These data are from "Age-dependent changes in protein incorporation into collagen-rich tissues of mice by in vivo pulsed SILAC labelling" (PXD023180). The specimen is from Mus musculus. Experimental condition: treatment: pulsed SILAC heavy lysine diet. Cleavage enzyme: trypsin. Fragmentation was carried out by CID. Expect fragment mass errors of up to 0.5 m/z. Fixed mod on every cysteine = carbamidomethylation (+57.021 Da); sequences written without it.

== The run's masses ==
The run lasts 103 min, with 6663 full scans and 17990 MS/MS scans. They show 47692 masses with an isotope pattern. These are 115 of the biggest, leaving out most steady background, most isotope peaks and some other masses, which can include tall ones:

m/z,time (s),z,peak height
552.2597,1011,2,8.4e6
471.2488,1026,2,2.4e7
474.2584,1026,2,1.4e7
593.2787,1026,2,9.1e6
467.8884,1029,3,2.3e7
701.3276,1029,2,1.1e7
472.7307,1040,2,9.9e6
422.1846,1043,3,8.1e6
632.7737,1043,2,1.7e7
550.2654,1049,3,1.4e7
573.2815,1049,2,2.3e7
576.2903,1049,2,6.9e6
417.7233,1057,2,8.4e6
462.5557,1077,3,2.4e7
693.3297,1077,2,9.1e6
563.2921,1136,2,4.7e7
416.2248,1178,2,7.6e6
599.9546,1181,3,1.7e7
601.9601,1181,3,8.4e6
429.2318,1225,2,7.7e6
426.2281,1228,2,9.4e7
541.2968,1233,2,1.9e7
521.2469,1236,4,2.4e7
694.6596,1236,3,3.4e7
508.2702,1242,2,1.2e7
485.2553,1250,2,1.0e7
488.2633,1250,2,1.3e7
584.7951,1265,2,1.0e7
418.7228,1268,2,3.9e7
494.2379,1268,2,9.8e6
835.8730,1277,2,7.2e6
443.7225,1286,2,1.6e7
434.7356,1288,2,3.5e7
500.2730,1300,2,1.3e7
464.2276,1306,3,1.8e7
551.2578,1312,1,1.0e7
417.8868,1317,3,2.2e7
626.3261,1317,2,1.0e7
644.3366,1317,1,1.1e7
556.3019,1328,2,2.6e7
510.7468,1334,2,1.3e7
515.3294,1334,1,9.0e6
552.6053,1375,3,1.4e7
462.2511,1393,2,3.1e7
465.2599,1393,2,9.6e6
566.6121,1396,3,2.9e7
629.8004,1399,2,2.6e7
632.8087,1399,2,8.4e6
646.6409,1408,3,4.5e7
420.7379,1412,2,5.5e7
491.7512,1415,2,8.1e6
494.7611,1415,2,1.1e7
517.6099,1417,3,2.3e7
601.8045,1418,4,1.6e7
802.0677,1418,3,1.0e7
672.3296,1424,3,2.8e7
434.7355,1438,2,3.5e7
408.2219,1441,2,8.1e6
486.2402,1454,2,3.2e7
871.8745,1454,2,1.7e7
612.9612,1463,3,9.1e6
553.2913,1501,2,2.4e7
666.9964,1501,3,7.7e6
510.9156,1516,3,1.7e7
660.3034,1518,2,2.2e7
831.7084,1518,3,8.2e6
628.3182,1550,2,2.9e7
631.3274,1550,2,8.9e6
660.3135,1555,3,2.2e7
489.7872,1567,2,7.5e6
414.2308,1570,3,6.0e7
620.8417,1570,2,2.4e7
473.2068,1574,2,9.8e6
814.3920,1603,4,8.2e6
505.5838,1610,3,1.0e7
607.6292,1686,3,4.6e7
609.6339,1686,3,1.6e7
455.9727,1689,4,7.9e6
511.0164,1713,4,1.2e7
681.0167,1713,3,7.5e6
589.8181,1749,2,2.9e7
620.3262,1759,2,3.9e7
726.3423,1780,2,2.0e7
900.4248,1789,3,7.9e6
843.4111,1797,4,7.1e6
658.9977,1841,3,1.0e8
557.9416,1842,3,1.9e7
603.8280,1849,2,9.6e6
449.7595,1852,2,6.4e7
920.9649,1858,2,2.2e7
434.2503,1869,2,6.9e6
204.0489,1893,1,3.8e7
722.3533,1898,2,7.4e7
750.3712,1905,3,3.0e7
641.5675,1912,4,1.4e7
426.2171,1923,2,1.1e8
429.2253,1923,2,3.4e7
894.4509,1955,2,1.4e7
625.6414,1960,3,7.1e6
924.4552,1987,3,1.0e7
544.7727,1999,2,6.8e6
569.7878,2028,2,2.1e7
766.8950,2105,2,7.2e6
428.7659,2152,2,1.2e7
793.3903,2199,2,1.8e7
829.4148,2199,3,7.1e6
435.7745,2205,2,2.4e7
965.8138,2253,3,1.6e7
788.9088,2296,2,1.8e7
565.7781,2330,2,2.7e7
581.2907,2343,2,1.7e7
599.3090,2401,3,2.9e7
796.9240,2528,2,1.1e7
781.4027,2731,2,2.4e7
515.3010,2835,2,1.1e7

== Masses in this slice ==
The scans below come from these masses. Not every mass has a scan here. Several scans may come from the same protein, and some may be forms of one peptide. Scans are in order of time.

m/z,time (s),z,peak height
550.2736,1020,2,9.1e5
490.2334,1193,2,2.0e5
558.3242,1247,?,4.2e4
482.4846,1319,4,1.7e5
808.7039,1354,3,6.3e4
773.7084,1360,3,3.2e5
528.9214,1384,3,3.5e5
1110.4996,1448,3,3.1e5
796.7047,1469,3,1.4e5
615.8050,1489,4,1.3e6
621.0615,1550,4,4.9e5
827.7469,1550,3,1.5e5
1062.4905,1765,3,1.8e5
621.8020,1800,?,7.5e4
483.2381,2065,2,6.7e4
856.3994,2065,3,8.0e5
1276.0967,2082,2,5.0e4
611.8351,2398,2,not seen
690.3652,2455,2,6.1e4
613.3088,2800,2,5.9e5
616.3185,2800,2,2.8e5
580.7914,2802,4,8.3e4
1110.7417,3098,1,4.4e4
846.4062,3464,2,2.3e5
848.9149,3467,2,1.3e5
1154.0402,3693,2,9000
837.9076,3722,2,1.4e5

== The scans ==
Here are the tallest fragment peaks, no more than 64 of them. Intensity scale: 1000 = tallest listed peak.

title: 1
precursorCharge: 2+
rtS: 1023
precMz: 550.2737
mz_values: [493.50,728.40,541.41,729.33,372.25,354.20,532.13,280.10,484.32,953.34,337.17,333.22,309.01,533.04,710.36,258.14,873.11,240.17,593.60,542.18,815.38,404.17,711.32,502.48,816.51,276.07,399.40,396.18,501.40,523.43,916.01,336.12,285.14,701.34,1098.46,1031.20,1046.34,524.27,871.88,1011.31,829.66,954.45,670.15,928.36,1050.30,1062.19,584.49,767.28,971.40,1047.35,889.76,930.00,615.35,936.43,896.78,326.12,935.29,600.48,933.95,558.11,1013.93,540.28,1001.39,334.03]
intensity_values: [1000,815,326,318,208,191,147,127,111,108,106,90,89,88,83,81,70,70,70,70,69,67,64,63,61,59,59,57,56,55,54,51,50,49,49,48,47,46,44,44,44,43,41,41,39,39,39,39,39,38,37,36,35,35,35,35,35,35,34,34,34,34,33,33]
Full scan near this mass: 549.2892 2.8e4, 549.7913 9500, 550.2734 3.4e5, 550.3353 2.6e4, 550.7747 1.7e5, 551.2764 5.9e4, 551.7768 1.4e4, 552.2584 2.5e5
Peptide call: GGP[+15.9949]GSP[+15.9949]GPKGEK (75%)
Marked peaks:
258.14,y2-H2O
276.07,y2
285.14,b4
333.22,y3
354.20,b5-H2O
372.25,b5
484.32,y10-H2O 2+
493.50,y10 2+
540.28,y5-H2O
541.41,prec-H2O 2+
615.35,y6
710.36,y7-H2O
728.40,y7
729.33,y7 iso1
767.28,b9
815.38,y8
936.43,b11-NH3
953.34,b11
954.45,b11 iso1

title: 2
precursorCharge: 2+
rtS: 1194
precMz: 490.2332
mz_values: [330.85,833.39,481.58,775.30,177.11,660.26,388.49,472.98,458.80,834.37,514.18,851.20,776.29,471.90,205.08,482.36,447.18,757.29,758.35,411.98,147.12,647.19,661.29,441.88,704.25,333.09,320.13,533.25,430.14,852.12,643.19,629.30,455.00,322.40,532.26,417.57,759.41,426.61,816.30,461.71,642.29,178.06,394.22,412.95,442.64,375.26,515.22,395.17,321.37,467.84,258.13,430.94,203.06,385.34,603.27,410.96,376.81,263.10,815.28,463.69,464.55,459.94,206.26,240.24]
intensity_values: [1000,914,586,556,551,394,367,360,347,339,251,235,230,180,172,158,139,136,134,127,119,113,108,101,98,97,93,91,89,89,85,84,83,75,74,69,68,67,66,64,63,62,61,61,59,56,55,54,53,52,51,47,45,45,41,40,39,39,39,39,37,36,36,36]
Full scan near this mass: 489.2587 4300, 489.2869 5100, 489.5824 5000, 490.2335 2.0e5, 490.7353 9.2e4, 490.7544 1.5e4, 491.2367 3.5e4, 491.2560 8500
Peptide call: GFDGRNGEK (99%)
Marked peaks:
147.12,y1
177.11,a2
205.08,b2
258.13,y2-H2O
320.13,b3
330.85,y6 2+
333.09,y3
388.49,y7 2+
430.14,y4-NH3
447.18,y4
461.71,y8 2+
481.58,prec-H2O 2+
533.25,b5
603.27,y5
629.30,b6-H2O
642.29,y6-H2O
643.19,y6-NH3
647.19,b6
660.26,y6
661.29,y6 iso1
704.25,b7
757.29,y7-H2O
775.30,y7
776.29,y7 iso1
815.28,b8-H2O
816.30,b8-NH3
833.39,b8
834.37,b8 iso1

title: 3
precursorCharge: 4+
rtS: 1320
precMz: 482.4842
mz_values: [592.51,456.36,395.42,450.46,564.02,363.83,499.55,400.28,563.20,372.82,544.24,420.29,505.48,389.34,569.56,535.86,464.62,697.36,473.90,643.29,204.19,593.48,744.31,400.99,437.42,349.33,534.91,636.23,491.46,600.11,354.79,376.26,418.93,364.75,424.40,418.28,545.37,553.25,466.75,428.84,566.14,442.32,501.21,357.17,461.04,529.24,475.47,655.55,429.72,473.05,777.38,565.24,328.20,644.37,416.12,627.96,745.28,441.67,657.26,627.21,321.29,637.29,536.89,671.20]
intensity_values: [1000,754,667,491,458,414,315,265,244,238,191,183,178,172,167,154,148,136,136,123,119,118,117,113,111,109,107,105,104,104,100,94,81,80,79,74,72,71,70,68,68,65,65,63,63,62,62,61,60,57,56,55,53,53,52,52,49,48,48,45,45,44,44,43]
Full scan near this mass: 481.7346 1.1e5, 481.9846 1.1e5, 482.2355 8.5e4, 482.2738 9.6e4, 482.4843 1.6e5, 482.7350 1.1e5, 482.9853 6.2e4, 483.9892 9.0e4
Peptide call: GERGEAGSP[+15.9949]GIP[+15.9949]GPKGEDGK (70%); GERGEAGSP[+15.9949]GIPGP[+15.9949]KGEDGK (5%)
Marked peaks (top candidate):
204.19,y2
372.82,b8 2+
395.42,y12 3+
400.28,b4
505.48,y5 or b11-H2O 2+
535.86,y11 2+
592.51,y12 2+
636.23,y13 2+
657.26,b7
744.31,b8
745.28,b8 iso1

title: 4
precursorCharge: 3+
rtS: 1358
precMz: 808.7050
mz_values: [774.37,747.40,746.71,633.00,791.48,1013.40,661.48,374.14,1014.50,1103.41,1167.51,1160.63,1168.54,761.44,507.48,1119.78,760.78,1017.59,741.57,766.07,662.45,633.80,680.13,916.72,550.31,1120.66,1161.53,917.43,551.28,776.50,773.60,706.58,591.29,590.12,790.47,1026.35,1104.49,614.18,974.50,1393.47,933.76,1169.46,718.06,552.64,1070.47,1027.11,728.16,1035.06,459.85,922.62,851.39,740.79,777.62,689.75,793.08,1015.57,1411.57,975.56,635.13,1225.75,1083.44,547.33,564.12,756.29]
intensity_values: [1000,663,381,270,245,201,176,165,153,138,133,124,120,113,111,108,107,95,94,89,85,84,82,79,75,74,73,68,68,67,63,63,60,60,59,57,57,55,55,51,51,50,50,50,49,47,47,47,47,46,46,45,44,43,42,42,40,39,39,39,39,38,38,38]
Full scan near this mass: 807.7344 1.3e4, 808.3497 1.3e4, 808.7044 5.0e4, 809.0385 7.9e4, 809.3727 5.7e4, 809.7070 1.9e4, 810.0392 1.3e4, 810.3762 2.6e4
Peptide call: GEP[+15.9949]GPQGHAGAQGPPGPP[+15.9949]GNNGSP[+15.9949]GGK (35%)
Marked peaks:
374.14,y4
507.48,y11 2+
564.12,b6-H2O
633.00,y14 2+
661.48,y15 2+
746.71,y25 3+
760.78,y17 2+
1013.40,y11
1014.50,y11 iso1
1070.47,y12
1103.41,b12
1104.49,b12 iso1
1119.78,y25 2+
1160.63,b13
1161.53,b13 iso1
1167.51,y13
1168.54,y13 iso1
1411.57,b16

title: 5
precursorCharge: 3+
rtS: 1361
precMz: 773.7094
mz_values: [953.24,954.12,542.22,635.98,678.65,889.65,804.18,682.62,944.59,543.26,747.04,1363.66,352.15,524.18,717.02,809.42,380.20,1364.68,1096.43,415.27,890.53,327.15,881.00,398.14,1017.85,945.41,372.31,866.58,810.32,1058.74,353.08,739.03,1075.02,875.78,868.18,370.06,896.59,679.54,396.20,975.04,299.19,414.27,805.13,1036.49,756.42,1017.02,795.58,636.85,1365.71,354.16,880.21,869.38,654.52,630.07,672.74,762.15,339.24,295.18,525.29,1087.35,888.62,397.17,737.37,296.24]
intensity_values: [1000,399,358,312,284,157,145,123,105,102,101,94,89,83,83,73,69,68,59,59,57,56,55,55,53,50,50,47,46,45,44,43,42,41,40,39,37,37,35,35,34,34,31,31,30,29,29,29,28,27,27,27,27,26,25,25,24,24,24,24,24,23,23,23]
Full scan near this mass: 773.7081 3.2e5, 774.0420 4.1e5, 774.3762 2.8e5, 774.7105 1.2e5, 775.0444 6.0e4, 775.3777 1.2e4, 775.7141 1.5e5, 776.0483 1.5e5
Peptide call: GNDGAP[+15.9949]GKNGERGGP[+15.9949]GGPGLP[+15.9949]GPAGK (40%)
Marked peaks:
327.15,b4-NH3
372.31,y4
398.14,b5-NH3
415.27,b5
524.18,y6-H2O
542.22,y6
543.26,y6 iso1
635.98,y21 3+
678.65,y23 3+
682.62,b23 3+
717.02,y24 3+
747.04,y17 2+ or b17-H2O 2+
804.18,y18 2+ or b18 2+
866.58,y10
868.18,y19 2+
889.65,b20 2+
896.59,y20 2+
953.24,y21 2+
1017.02,y23 2+
1036.49,y12

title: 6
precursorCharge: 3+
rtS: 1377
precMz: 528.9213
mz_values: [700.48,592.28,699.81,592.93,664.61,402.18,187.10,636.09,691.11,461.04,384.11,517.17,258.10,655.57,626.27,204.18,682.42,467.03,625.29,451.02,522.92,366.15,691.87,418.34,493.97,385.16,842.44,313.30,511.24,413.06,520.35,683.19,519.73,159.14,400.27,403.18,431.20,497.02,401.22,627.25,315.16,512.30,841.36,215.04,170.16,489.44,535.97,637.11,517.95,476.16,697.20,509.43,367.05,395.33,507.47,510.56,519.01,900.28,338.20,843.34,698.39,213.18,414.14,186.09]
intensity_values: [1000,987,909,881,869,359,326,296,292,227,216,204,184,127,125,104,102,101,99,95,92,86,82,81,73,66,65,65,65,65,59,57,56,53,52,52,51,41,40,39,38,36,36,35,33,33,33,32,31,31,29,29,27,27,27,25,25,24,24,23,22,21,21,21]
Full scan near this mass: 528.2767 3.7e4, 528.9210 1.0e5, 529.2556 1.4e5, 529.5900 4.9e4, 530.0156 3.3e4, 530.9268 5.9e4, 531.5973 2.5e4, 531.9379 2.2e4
Peptide call: GEAGSP[+15.9949]GIP[+15.9949]GPKGEDGK (70%)
Marked peaks:
159.14,a2
187.10,b2
204.18,y2
258.10,b3
315.16,b4
384.11,b5-H2O
385.16,b5-H2O iso1
402.18,b5
403.18,b5 iso1
431.20,y4-NH3
451.02,y9 2+
467.03,y15 3+
507.47,y10 2+
522.92,prec-H2O 3+
535.97,y11 2+
592.28,y12 2+
625.29,b14-NH3 2+ or b14-H2O 2+
636.09,y13 2+
655.57,y14-H2O 2+
664.61,y14 2+
682.42,b15-H2O 2+
691.11,y15-H2O 2+ or b15 2+
699.81,y15 2+

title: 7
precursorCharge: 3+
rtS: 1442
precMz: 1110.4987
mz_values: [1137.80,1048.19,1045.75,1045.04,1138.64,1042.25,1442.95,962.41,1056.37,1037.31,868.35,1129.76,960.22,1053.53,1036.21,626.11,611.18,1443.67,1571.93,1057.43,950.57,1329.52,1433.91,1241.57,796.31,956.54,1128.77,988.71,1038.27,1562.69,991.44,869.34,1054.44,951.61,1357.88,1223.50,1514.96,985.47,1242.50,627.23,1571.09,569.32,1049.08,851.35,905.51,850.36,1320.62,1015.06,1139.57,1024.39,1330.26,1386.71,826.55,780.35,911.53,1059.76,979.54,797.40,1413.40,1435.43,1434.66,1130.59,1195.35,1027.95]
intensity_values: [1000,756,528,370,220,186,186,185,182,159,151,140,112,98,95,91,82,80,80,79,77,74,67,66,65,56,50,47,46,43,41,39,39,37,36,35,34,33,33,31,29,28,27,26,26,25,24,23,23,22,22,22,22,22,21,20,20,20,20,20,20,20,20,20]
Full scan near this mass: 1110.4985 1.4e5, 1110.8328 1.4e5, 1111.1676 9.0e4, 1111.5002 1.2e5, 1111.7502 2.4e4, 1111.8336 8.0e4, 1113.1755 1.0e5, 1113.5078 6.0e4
Peptide call: GMP[+15.9949]GSP[+15.9949]GGPGNDGKP[+15.9949]GPP[+15.9949]GSQGESGRPGP[+15.9949]P[+15.9949]GPSGPR (35%); GMP[+15.9949]GSPGGP[+15.9949]GNDGKP[+15.9949]GPP[+15.9949]GSQGESGRPGP[+15.9949]P[+15.9949]GPSGPR (5%)
Marked peaks (top candidate):
626.11,y13 2+
796.31,y8
797.40,y8 iso1
911.53,y19 2+
950.57,y10
951.61,y10 iso1
960.22,y20 2+
962.41,y31 3+
988.71,y21 2+
1036.21,y22-H2O 2+
1042.25,y34-H2O 3+ or y34-NH3 3+
1045.04,y22 2+
1048.19,y34 3+
1056.37,b12
1057.43,b12 iso1
1137.80,y24 2+
1223.50,b14-H2O
1241.57,b14
1242.50,b14 iso1
1357.88,y29 2+
1442.95,y31 2+
1514.96,y33 2+

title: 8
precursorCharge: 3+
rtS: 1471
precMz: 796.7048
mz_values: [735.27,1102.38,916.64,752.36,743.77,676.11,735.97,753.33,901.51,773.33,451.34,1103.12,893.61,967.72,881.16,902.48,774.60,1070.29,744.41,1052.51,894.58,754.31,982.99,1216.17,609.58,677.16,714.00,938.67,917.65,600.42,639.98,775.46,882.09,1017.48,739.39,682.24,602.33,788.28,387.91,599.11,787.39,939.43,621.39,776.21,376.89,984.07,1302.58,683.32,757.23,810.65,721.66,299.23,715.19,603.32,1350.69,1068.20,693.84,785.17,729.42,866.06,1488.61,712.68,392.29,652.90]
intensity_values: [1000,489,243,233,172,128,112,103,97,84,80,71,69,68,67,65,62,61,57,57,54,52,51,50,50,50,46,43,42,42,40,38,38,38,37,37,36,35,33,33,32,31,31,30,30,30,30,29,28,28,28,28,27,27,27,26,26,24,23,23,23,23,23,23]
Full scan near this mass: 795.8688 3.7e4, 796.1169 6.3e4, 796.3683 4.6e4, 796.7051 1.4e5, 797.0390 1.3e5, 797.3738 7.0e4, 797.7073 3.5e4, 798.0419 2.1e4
Peptide call: GQP[+15.9949]GVM[+15.9949]GFP[+15.9949]GPKGNDGAP[+15.9949]GKNGER (35%)
Marked peaks:
299.23,b3
451.34,y9 2+
602.33,b6
735.27,y15 2+ or y22 3+
744.41,b15 2+
773.33,y7
788.28,b8-H2O
893.61,b19 2+
901.51,y9
902.48,y9 iso1
967.72,y19 2+
1102.38,y22 2+

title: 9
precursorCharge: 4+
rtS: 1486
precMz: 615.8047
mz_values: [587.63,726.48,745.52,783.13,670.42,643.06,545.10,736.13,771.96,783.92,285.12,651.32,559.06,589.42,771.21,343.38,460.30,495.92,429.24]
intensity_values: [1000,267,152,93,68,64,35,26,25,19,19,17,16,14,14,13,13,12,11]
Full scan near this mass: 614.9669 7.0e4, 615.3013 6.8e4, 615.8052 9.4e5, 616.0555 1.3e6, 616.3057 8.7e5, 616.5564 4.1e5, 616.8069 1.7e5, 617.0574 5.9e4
Peptide call: GGP[+15.9949]GPAGPRGVAGEP[+15.9949]GRDGTP[+15.9949]GGP[+15.9949]GIR (35%)
Marked peaks:
643.06,y13 2+
670.42,y21 3+
726.48,y23 3+
736.13,y15 2+
745.52,b9-H2O or y24 3+
783.13,y25 3+

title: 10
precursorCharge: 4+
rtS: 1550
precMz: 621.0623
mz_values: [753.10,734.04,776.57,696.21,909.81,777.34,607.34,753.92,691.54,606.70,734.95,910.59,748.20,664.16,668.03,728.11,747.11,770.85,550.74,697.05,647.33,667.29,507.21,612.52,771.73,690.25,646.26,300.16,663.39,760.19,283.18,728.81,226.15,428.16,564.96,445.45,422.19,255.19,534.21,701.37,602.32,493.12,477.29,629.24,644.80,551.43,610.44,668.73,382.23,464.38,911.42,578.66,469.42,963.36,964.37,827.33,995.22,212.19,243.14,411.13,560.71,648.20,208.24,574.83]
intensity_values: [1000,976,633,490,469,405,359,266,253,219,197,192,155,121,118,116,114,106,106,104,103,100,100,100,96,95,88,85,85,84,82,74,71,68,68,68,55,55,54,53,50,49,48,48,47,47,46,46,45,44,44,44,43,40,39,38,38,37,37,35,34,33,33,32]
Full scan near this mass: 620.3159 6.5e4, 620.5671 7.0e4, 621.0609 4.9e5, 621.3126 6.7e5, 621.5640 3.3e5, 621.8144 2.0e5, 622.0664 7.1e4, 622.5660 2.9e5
Peptide call: GPAGPNGIP[+15.9949]GEKGPP[+15.9949]GERGGP[+15.9949]GPAGPR (40%); GPAGPNGIP[+15.9949]GEKGP[+15.9949]P[+15.9949]GERGGPGPAGPR (20%); GPAGPNGIP[+15.9949]GEKGP[+15.9949]PGERGGP[+15.9949]GPAGPR (5%)
Marked peaks (top candidate):
226.15,b3
283.18,b4
507.21,y16 3+
574.83,b13 2+
606.70,y19 3+
646.26,b8-H2O
647.33,b8-NH3
648.20,b8-NH3 iso1
663.39,y21 3+
664.16,b8
667.29,y7 or y14 2+
696.21,y15 2+
734.04,y23 3+
753.10,y24 3+
760.19,y16 2+ or b9-NH3
776.57,y25 3+
909.81,y19 2+
963.36,b11

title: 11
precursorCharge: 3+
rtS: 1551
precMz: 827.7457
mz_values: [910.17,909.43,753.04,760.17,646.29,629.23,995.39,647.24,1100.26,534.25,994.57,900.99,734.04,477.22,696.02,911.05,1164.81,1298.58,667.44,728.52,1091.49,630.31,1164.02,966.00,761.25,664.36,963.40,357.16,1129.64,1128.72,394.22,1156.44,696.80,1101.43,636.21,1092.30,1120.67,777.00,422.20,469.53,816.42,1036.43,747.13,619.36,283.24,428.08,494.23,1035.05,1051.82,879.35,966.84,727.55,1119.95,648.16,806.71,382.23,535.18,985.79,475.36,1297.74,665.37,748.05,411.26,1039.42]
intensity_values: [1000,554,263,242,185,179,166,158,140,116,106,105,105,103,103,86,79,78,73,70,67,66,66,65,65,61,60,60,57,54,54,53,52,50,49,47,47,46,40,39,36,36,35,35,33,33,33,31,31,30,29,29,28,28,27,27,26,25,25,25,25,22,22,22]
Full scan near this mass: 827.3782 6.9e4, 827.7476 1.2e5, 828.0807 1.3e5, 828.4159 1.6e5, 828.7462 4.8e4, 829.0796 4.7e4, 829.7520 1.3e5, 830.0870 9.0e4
Peptide call: GPAGPNGIP[+15.9949]GEKGPP[+15.9949]GERGGP[+15.9949]GPAGPR (45%); GPAGPNGIP[+15.9949]GEKGPPGERGGP[+15.9949]GP[+15.9949]AGPR (10%); GPAGPNGIP[+15.9949]GEKGPPGERGGP[+15.9949]GPAGP[+15.9949]R (5%)
Marked peaks (top candidate):
283.24,b4
477.22,b6-NH3
494.23,b6
534.25,b7-NH3 or y11 2+
646.29,b8-H2O
664.36,b8
665.37,b8 iso1
696.02,y15 2+
734.04,y23 3+
753.04,y24 3+
760.17,y16 2+
816.42,b10-H2O
909.43,y19 2+
963.40,b11
966.00,y20 2+
994.57,y21 2+
1051.82,y22 2+
1100.26,y23 2+
1128.72,y24 2+
1164.02,y25 2+

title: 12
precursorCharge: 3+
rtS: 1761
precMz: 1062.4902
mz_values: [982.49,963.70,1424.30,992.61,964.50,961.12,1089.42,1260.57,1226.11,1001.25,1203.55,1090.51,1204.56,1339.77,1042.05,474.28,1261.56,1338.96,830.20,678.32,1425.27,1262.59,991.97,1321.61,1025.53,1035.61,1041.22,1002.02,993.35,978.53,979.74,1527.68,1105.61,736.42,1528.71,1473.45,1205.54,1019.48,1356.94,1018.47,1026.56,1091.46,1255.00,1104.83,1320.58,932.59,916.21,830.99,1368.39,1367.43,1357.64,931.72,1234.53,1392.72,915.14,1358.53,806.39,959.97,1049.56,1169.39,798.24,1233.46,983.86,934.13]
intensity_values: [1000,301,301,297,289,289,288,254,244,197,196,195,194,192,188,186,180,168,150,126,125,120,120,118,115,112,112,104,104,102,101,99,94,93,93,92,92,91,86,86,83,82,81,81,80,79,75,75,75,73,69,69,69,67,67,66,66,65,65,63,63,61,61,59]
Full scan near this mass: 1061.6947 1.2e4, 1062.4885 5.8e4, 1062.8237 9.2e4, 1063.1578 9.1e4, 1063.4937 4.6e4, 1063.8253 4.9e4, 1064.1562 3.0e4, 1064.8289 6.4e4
Peptide call: GGAGPP[+15.9949]GPEGGKGPAGPP[+15.9949]GPP[+15.9949]GASGSP[+15.9949]GLQGM[+15.9949]P[+15.9949]GER (35%)
Marked peaks:
474.28,y4
678.32,y6
806.39,y7
915.14,y19 2+
963.70,y20 2+
978.53,b12
991.97,y21 2+
1035.61,b13
1089.42,y10
1090.51,y10 iso1
1104.83,y24 2+
1105.61,b27 2+
1203.55,b15
1233.46,y12
1255.00,b30 2+
1260.57,b16
1261.56,b16 iso1
1320.58,y13
1338.96,y29 2+
1356.94,b32 2+
1357.64,b17
1358.53,b17 iso1
1367.43,y30 2+
1527.68,b19
1528.71,b19 iso1

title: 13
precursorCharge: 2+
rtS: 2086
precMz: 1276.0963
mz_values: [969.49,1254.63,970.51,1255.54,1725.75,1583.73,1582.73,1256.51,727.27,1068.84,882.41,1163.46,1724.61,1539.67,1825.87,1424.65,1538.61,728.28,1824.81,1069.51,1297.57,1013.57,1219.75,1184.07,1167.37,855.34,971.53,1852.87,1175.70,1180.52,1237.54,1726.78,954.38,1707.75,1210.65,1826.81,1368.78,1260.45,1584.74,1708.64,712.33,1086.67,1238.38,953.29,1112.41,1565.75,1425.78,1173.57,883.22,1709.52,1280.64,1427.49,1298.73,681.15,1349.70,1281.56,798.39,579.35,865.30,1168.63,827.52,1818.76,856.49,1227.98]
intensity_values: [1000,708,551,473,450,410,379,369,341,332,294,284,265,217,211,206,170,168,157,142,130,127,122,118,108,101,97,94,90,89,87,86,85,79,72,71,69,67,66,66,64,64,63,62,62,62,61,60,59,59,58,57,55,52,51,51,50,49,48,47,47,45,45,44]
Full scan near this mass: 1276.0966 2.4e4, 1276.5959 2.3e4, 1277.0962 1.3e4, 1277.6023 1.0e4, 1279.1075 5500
Peptide call: GETGAP[+15.9949]GLKGENGLP[+15.9949]GDNGAP[+15.9949]GPMGPR (30%)
Marked peaks:
681.15,b8-H2O
727.27,y7
728.28,y7 iso1
798.39,y8
827.52,b9
855.34,y9
969.49,y10
970.51,y10 iso1
1013.57,b11
1068.84,y22 2+
1167.37,b13-NH3
1237.54,y13-NH3
1238.38,y13-NH3 iso1
1254.63,y13
1255.54,y13 iso1
1280.64,b14-NH3
1281.56,b14-NH3 iso1
1297.57,b14
1298.73,b14 iso1
1349.70,y14-H2O
1424.65,y15
1425.78,y15 iso1
1538.61,y16
1565.75,b17-NH3
1582.73,b17
1583.73,b17 iso1
1707.75,y18-NH3
1708.64,y18-NH3 iso1
1724.61,y18
1824.81,b20
1825.87,b20 iso1
1852.87,y19

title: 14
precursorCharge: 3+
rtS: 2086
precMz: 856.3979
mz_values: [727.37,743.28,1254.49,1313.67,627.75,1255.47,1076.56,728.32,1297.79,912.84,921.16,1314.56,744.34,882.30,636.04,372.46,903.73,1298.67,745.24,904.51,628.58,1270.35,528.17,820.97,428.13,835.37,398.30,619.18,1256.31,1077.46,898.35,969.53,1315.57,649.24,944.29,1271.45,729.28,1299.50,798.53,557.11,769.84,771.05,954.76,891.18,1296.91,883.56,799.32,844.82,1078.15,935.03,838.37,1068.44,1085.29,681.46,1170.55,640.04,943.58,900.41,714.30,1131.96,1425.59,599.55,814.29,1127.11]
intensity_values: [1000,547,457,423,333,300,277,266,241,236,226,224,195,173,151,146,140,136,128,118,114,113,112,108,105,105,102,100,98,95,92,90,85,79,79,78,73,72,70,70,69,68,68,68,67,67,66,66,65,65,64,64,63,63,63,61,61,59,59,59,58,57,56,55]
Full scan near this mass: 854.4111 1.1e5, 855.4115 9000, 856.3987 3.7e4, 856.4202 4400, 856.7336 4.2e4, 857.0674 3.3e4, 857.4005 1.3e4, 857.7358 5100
Peptide call: GETGAP[+15.9949]GLKGENGLP[+15.9949]GDNGAP[+15.9949]GPM[+15.9949]GPR (20%); GETGAP[+15.9949]GLKGENGLP[+15.9949]GDNGAP[+15.9949]GP[+15.9949]MGPR (10%); GETGAP[+15.9949]GLKGENGLP[+15.9949]GDNGAP[+15.9949]GPMGP[+15.9949]R (10%)
Marked peaks (top candidate):
372.46,y7 2+
636.04,y13 2+
649.24,b14 2+
743.28,y7
744.34,y7 iso1
814.29,y8
912.84,b20 2+
935.03,y19 2+
969.53,b21 2+
1076.56,y22 2+
1270.35,y13
1271.45,y13 iso1
1297.79,b14
1298.67,b14 iso1

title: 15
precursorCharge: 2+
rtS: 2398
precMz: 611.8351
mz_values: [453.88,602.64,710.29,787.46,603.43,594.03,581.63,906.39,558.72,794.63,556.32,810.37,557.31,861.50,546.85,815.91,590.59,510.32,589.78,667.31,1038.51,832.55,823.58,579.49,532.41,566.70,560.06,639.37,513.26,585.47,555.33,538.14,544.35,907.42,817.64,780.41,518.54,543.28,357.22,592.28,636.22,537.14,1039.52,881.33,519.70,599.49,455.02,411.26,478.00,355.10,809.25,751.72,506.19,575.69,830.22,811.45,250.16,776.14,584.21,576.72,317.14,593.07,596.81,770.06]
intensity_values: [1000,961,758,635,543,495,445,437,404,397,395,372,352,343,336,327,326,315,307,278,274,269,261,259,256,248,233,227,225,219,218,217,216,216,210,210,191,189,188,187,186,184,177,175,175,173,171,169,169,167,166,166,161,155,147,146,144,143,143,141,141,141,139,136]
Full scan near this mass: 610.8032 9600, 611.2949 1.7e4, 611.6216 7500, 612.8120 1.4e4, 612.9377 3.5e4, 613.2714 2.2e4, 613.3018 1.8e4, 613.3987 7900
Peptide call: ALSQLAEVEEK[+6.0201] (99%)
Marked peaks:
411.26,y3
510.32,y4
513.26,b5
584.21,b6
602.64,prec-H2O 2+
639.37,y5
710.29,y6
823.58,y7
1038.51,y9
1039.52,y9 iso1

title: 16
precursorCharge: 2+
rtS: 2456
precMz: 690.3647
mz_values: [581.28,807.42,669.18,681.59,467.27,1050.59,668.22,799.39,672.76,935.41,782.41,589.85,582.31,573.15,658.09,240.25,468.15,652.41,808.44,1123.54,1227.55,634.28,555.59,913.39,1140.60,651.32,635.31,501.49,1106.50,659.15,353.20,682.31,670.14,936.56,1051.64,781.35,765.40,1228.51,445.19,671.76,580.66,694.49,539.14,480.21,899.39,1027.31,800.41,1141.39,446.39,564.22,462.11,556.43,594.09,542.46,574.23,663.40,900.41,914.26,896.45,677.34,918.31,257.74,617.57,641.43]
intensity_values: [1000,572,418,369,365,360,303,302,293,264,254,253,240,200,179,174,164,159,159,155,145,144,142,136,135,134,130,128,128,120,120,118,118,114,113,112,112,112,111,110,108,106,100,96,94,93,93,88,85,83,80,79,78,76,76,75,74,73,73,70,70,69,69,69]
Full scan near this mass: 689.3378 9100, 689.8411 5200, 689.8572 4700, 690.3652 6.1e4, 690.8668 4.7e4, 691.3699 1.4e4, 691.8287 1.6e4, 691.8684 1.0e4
Peptide call: SNQDQILNNLSK[+6.0201] (99%)
Marked peaks:
240.25,y2
353.20,y3
445.19,b4
467.27,y4
573.15,b5
574.23,b5 iso1
581.28,y5
582.31,y5 iso1
589.85,y10 2+
668.22,b6-H2O
677.34,y6-NH3
681.59,prec-H2O 2+
694.49,y6
781.35,b7-H2O
782.41,b7-NH3
799.39,b7
800.41,b7 iso1
807.42,y7
808.44,y7 iso1
896.45,b8-NH3
913.39,b8
914.26,b8 iso1
935.41,y8
936.56,y8 iso1
1027.31,b9
1050.59,y9
1051.64,y9 iso1
1123.54,b10-NH3
1140.60,b10
1227.55,b11
1228.51,b11 iso1

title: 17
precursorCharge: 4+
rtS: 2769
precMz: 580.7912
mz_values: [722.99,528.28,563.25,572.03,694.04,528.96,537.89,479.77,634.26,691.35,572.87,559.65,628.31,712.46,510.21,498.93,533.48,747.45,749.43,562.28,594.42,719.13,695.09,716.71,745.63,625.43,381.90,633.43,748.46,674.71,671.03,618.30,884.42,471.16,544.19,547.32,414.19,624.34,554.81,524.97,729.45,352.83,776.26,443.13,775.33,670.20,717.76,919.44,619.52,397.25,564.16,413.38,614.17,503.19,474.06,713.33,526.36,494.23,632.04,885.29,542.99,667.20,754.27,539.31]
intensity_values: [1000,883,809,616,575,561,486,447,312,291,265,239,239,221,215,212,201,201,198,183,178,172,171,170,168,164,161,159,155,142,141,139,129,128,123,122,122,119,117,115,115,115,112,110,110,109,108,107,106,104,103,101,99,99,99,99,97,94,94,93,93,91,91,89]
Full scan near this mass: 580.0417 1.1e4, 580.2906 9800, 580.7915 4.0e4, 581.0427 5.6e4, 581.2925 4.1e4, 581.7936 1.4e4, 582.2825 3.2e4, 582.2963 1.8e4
Peptide call: GPSGFRGPAGPNGIP[+15.9949]GEKGPP[+15.9949]GER (70%)
Marked peaks:
479.77,y14 3+
528.28,y10 2+
628.31,y6
633.43,b14 2+
694.04,y21 3+
722.99,y22 3+
747.45,y15 2+
884.42,b10

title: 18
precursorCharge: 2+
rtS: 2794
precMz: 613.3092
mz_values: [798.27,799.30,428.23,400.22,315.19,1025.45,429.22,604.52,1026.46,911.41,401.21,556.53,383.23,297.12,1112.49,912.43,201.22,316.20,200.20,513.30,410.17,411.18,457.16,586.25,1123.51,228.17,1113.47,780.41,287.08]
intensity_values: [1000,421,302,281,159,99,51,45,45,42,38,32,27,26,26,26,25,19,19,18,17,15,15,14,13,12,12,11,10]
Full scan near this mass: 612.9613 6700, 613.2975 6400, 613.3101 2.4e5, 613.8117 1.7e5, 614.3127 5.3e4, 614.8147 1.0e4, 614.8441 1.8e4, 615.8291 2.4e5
Peptide call: ISNIPDEYFK (99%)
Marked peaks:
201.22,b2
297.12,b3-H2O
315.19,b3
400.22,a4
410.17,b4-H2O
428.23,b4
429.22,b4 iso1
586.25,y4
604.52,prec-H2O 2+
798.27,y6
799.30,y6 iso1
911.41,y7
912.43,y7 iso1
1025.45,y8
1026.46,y8 iso1
1112.49,y9
1113.47,y9 iso1

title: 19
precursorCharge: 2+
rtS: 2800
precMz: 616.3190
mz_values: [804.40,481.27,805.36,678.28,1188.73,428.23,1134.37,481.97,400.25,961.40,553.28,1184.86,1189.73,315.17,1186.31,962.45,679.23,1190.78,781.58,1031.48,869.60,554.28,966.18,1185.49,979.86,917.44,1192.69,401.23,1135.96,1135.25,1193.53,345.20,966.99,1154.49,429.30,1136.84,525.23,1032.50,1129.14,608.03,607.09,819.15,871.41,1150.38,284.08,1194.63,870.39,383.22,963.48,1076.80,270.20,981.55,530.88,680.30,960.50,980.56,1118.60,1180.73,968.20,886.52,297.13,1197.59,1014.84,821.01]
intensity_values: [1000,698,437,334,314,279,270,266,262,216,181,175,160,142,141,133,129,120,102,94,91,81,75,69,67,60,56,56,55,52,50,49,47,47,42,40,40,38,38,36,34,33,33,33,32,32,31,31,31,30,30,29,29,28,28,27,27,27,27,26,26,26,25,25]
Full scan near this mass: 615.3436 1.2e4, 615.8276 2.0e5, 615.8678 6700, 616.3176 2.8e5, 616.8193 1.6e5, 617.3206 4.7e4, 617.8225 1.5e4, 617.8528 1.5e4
Against scan 18, the neutral mass is about 6.02 Da heavier. Shared peaks include that scan's b3 and b4. Moved by the same mass: scan 18's y6 to 804.40, y7 to 917.44, y8 to 1031.48, y9 to 1118.60.
Peptide call: ISNIPDEYFK[+6.0201] (98%)
Marked peaks:
297.13,b3-H2O
315.17,b3
400.25,a4
428.23,b4
429.30,b4 iso1
525.23,b5
804.40,y6
805.36,y6 iso1
917.44,y7
1031.48,y8
1032.50,y8 iso1
1118.60,y9

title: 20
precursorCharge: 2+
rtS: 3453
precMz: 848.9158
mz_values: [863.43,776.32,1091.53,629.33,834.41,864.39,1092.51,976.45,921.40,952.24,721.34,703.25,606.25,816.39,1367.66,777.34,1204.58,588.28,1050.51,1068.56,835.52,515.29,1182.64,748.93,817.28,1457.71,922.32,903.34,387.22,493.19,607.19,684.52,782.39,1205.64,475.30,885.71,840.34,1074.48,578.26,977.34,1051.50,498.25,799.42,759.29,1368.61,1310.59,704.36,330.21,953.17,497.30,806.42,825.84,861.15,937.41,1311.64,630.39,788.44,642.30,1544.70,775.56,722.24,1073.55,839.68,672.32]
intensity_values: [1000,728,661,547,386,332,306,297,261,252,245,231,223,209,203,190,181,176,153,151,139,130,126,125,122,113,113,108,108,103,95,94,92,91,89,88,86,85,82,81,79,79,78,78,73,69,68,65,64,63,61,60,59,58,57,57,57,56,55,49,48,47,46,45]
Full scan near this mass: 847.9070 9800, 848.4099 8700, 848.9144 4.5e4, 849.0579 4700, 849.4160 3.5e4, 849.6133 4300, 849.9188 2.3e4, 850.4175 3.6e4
Peptide call: SLEYLDLSFNQM[+15.9949]SK[+6.0201] (99%)
Marked peaks:
330.21,b3
387.22,y3
475.30,b4-H2O
493.19,b4
497.30,y4-H2O
498.25,y4-NH3
515.29,y4
578.26,a5
588.28,b5-H2O
606.25,b5
607.19,b5 iso1
629.33,y5
630.39,y5 iso1
684.52,y11 2+
703.25,b6-H2O
721.34,b6
722.24,b6 iso1
748.93,y12 2+
759.29,y6-NH3
776.32,y6
777.34,y6 iso1
806.42,a7
816.39,b7-H2O
817.28,b7-H2O iso1
834.41,b7
835.52,b7 iso1
863.43,y7
864.39,y7 iso1
921.40,b8
922.32,b8 iso1
976.45,y8
977.34,y8 iso1
1050.51,b9-H2O
1051.50,b9-H2O iso1
1068.56,b9
1073.55,y9-H2O
1074.48,y9-NH3
1091.53,y9
1092.51,y9 iso1
1182.64,b10
1204.58,y10
1205.64,y10 iso1
1310.59,b11
1311.64,b11 iso1
1367.66,y11
1368.61,y11 iso1
1457.71,b12
1544.70,b13

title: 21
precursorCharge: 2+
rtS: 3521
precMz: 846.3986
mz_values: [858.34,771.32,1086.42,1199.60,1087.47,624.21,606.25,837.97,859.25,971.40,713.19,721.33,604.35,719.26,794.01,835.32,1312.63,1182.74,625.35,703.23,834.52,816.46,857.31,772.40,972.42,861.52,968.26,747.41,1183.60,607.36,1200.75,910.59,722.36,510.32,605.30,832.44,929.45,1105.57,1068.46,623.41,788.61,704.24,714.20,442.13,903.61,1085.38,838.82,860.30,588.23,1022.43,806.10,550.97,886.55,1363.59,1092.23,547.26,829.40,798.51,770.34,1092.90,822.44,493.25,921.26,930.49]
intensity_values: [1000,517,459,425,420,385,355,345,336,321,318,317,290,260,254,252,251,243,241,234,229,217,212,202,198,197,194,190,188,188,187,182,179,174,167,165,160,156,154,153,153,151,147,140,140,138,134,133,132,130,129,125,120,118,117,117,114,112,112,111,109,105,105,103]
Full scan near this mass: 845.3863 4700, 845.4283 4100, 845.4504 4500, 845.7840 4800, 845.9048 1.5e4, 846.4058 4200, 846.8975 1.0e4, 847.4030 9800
Against scan 20, the neutral mass is about 5.03 Da lighter. The peaks in common include that scan's b4, b5, b6, b7 and b9. Shifted by that mass: that scan's y4 to 510.32, y5 to 624.21, y6 to 771.32, y7 to 858.34, y8 to 971.40.
Peptide call: SLEYLDLSFNQ[+0.9840]M[+15.9949]SK (70%); SLEYLDLSFN[+0.9840]QM[+15.9949]SK (25%)
Marked peaks (top candidate):
493.25,b4
510.32,y4
588.23,b5-H2O
606.25,b5
607.36,b5 iso1
624.21,y5
703.23,b6-H2O
721.33,b6
722.36,b6 iso1
771.32,y6
772.40,y6 iso1
816.46,b7-H2O
834.52,b7
858.34,y7
859.25,y7 iso1
971.40,y8
972.42,y8 iso1
1068.46,b9
1086.42,y9
1199.60,y10
1200.75,y10 iso1

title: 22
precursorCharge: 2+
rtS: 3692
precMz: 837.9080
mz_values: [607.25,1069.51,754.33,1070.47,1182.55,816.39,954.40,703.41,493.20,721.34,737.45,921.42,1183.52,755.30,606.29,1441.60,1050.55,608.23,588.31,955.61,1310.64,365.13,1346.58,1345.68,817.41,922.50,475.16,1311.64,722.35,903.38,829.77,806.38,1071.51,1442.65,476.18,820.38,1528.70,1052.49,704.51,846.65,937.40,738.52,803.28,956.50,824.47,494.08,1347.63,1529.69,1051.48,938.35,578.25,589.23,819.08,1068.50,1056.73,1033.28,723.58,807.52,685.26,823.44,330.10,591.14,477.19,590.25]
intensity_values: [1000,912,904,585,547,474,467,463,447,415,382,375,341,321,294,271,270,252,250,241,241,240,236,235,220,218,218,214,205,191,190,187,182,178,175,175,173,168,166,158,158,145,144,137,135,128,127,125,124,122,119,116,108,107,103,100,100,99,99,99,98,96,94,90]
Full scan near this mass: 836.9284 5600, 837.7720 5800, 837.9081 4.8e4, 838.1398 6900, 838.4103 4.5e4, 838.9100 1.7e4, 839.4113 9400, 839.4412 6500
Against scan 20, the neutral mass is about 22.02 Da lighter. The peaks in common include scan 20's b3, b5, b6, b8, b9 and b11. Shifted by that mass: that scan's y3 to 365.13, y5 to 607.25, y6 to 754.33, y8 to 954.40, y9 to 1069.51.
Peptide call: SLEYLDLSFNQMSK (99%)
Marked peaks:
330.10,b3
365.13,y3
475.16,b4-H2O or y4-H2O
493.20,y4 or b4
578.25,a5
588.31,b5-H2O
606.29,b5
607.25,y5
608.23,y5 iso1
721.34,b6
722.35,b6 iso1
754.33,y6
755.30,y6 iso1
806.38,a7
816.39,b7-H2O
817.41,b7-H2O iso1
903.38,b8-H2O
921.42,b8
922.50,b8 iso1
937.40,y8-NH3
954.40,y8
1050.55,b9-H2O
1052.49,y9-NH3
1068.50,b9
1069.51,y9
1070.47,y9 iso1
1182.55,y10
1183.52,y10 iso1
1310.64,b11
1311.64,b11 iso1
1345.68,y11
1346.58,y11 iso1
1441.60,b12
1442.65,b12 iso1
1528.70,b13
1529.69,b13 iso1

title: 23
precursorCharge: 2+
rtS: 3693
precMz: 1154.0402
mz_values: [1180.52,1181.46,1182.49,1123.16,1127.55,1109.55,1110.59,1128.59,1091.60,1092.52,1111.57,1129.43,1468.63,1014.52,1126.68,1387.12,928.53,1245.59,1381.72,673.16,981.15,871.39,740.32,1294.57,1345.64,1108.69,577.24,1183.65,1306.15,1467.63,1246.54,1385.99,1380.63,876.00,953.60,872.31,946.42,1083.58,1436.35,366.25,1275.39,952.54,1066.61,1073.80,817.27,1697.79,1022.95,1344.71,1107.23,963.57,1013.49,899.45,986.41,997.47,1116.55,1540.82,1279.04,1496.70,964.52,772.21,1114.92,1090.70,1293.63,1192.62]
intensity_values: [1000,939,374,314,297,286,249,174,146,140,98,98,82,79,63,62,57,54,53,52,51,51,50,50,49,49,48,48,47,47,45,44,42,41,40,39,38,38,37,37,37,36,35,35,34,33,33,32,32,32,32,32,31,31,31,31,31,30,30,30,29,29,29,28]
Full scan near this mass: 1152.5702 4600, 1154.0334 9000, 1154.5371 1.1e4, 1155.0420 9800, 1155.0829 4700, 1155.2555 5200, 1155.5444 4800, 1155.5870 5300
Peptide call: LDGNPLTQ[+0.9840]SSLPPDMYECLR (65%); LDGN[+0.9840]PLTQSSLPPDMYECLR (25%)
Marked peaks (top candidate):
577.24,y4
740.32,y5
871.39,y6
899.45,a9
986.41,y7
997.47,b10-NH3
1014.52,b10
1083.58,y8
1109.55,b11-H2O
1127.55,b11
1128.59,b11 iso1
1180.52,y9
1181.46,y9 iso1
1380.63,y11
1467.63,y12
1697.79,y14

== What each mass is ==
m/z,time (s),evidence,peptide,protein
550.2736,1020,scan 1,GGP[+15.9949]GSP[+15.9949]GPKGEK (uncertain),"Col3a1, if the peptide is right"
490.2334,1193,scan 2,GFDGRNGEK,Col3a1
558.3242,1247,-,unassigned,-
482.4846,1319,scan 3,GERGEAGSP[+15.9949]GIP[+15.9949]GPKGEDGK (uncertain),"Col3a1, if the peptide is right"
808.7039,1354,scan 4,GEP[+15.9949]GPQGHAGAQGPPGPP[+15.9949]GNNGSP[+15.9949]GGK (only a guess),"Col3a1, if the peptide is right"
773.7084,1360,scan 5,GNDGAP[+15.9949]GKNGERGGP[+15.9949]GGPGLP[+15.9949]GPAGK (only a guess),"Col3a1, if the peptide is right"
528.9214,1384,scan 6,GEAGSP[+15.9949]GIP[+15.9949]GPKGEDGK (uncertain),"Col3a1, if the peptide is right"
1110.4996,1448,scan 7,GMP[+15.9949]GSP[+15.9949]GGPGNDGKP[+15.9949]GPP[+15.9949]GSQGESGRPGP[+15.9949]P[+15.9949]GPSGPR (only a guess),"Col3a1, if the peptide is right"
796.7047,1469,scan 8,GQP[+15.9949]GVM[+15.9949]GFP[+15.9949]GPKGNDGAP[+15.9949]GKNGER (only a guess),"Col3a1, if the peptide is right"
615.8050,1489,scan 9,GGP[+15.9949]GPAGPRGVAGEP[+15.9949]GRDGTP[+15.9949]GGP[+15.9949]GIR (only a guess),"Col3a1, if the peptide is right"
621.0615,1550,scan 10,GPAGPNGIP[+15.9949]GEKGPP[+15.9949]GERGGP[+15.9949]GPAGPR (only a guess),"Col3a1, if the peptide is right"
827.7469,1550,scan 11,GPAGPNGIP[+15.9949]GEKGPP[+15.9949]GERGGP[+15.9949]GPAGPR (only a guess),"Col3a1, if the peptide is right"
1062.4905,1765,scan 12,GGAGPP[+15.9949]GPEGGKGPAGPP[+15.9949]GPP[+15.9949]GASGSP[+15.9949]GLQGM[+15.9949]P[+15.9949]GER (only a guess),"Col3a1, if the peptide is right"
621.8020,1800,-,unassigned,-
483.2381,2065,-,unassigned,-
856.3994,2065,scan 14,GETGAP[+15.9949]GLKGENGLP[+15.9949]GDNGAP[+15.9949]GPM[+15.9949]GPR (only a guess),"Col3a1, if the peptide is right"
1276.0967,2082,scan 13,GETGAP[+15.9949]GLKGENGLP[+15.9949]GDNGAP[+15.9949]GPMGPR (only a guess),"Col3a1, if the peptide is right"
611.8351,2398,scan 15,ALSQLAEVEEK[+6.0201],Snx2 (or a close relative)
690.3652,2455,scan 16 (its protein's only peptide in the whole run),SNQDQILNNLSK[+6.0201],Pcolce (rests on one peptide)
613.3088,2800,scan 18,ISNIPDEYFK,Lum
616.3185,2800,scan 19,ISNIPDEYFK[+6.0201],Lum
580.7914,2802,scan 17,GPSGFRGPAGPNGIP[+15.9949]GEKGPP[+15.9949]GER (uncertain),"Col3a1, if the peptide is right"
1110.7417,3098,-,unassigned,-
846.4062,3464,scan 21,SLEYLDLSFNQ[+0.9840]M[+15.9949]SK (site uncertain),Lum
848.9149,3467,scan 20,SLEYLDLSFNQM[+15.9949]SK[+6.0201],Lum
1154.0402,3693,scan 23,LDGNPLTQ[+0.9840]SSLPPDMYECLR (site uncertain),Lum
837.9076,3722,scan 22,SLEYLDLSFNQMSK,Lum

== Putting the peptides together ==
- Scans 18, 19, 20, 21, 22 and 23: 3 peptides of Lumican (Lum, P51885). These scans cover residues 185-198, 217-226 and 311-330 of its 338 residues.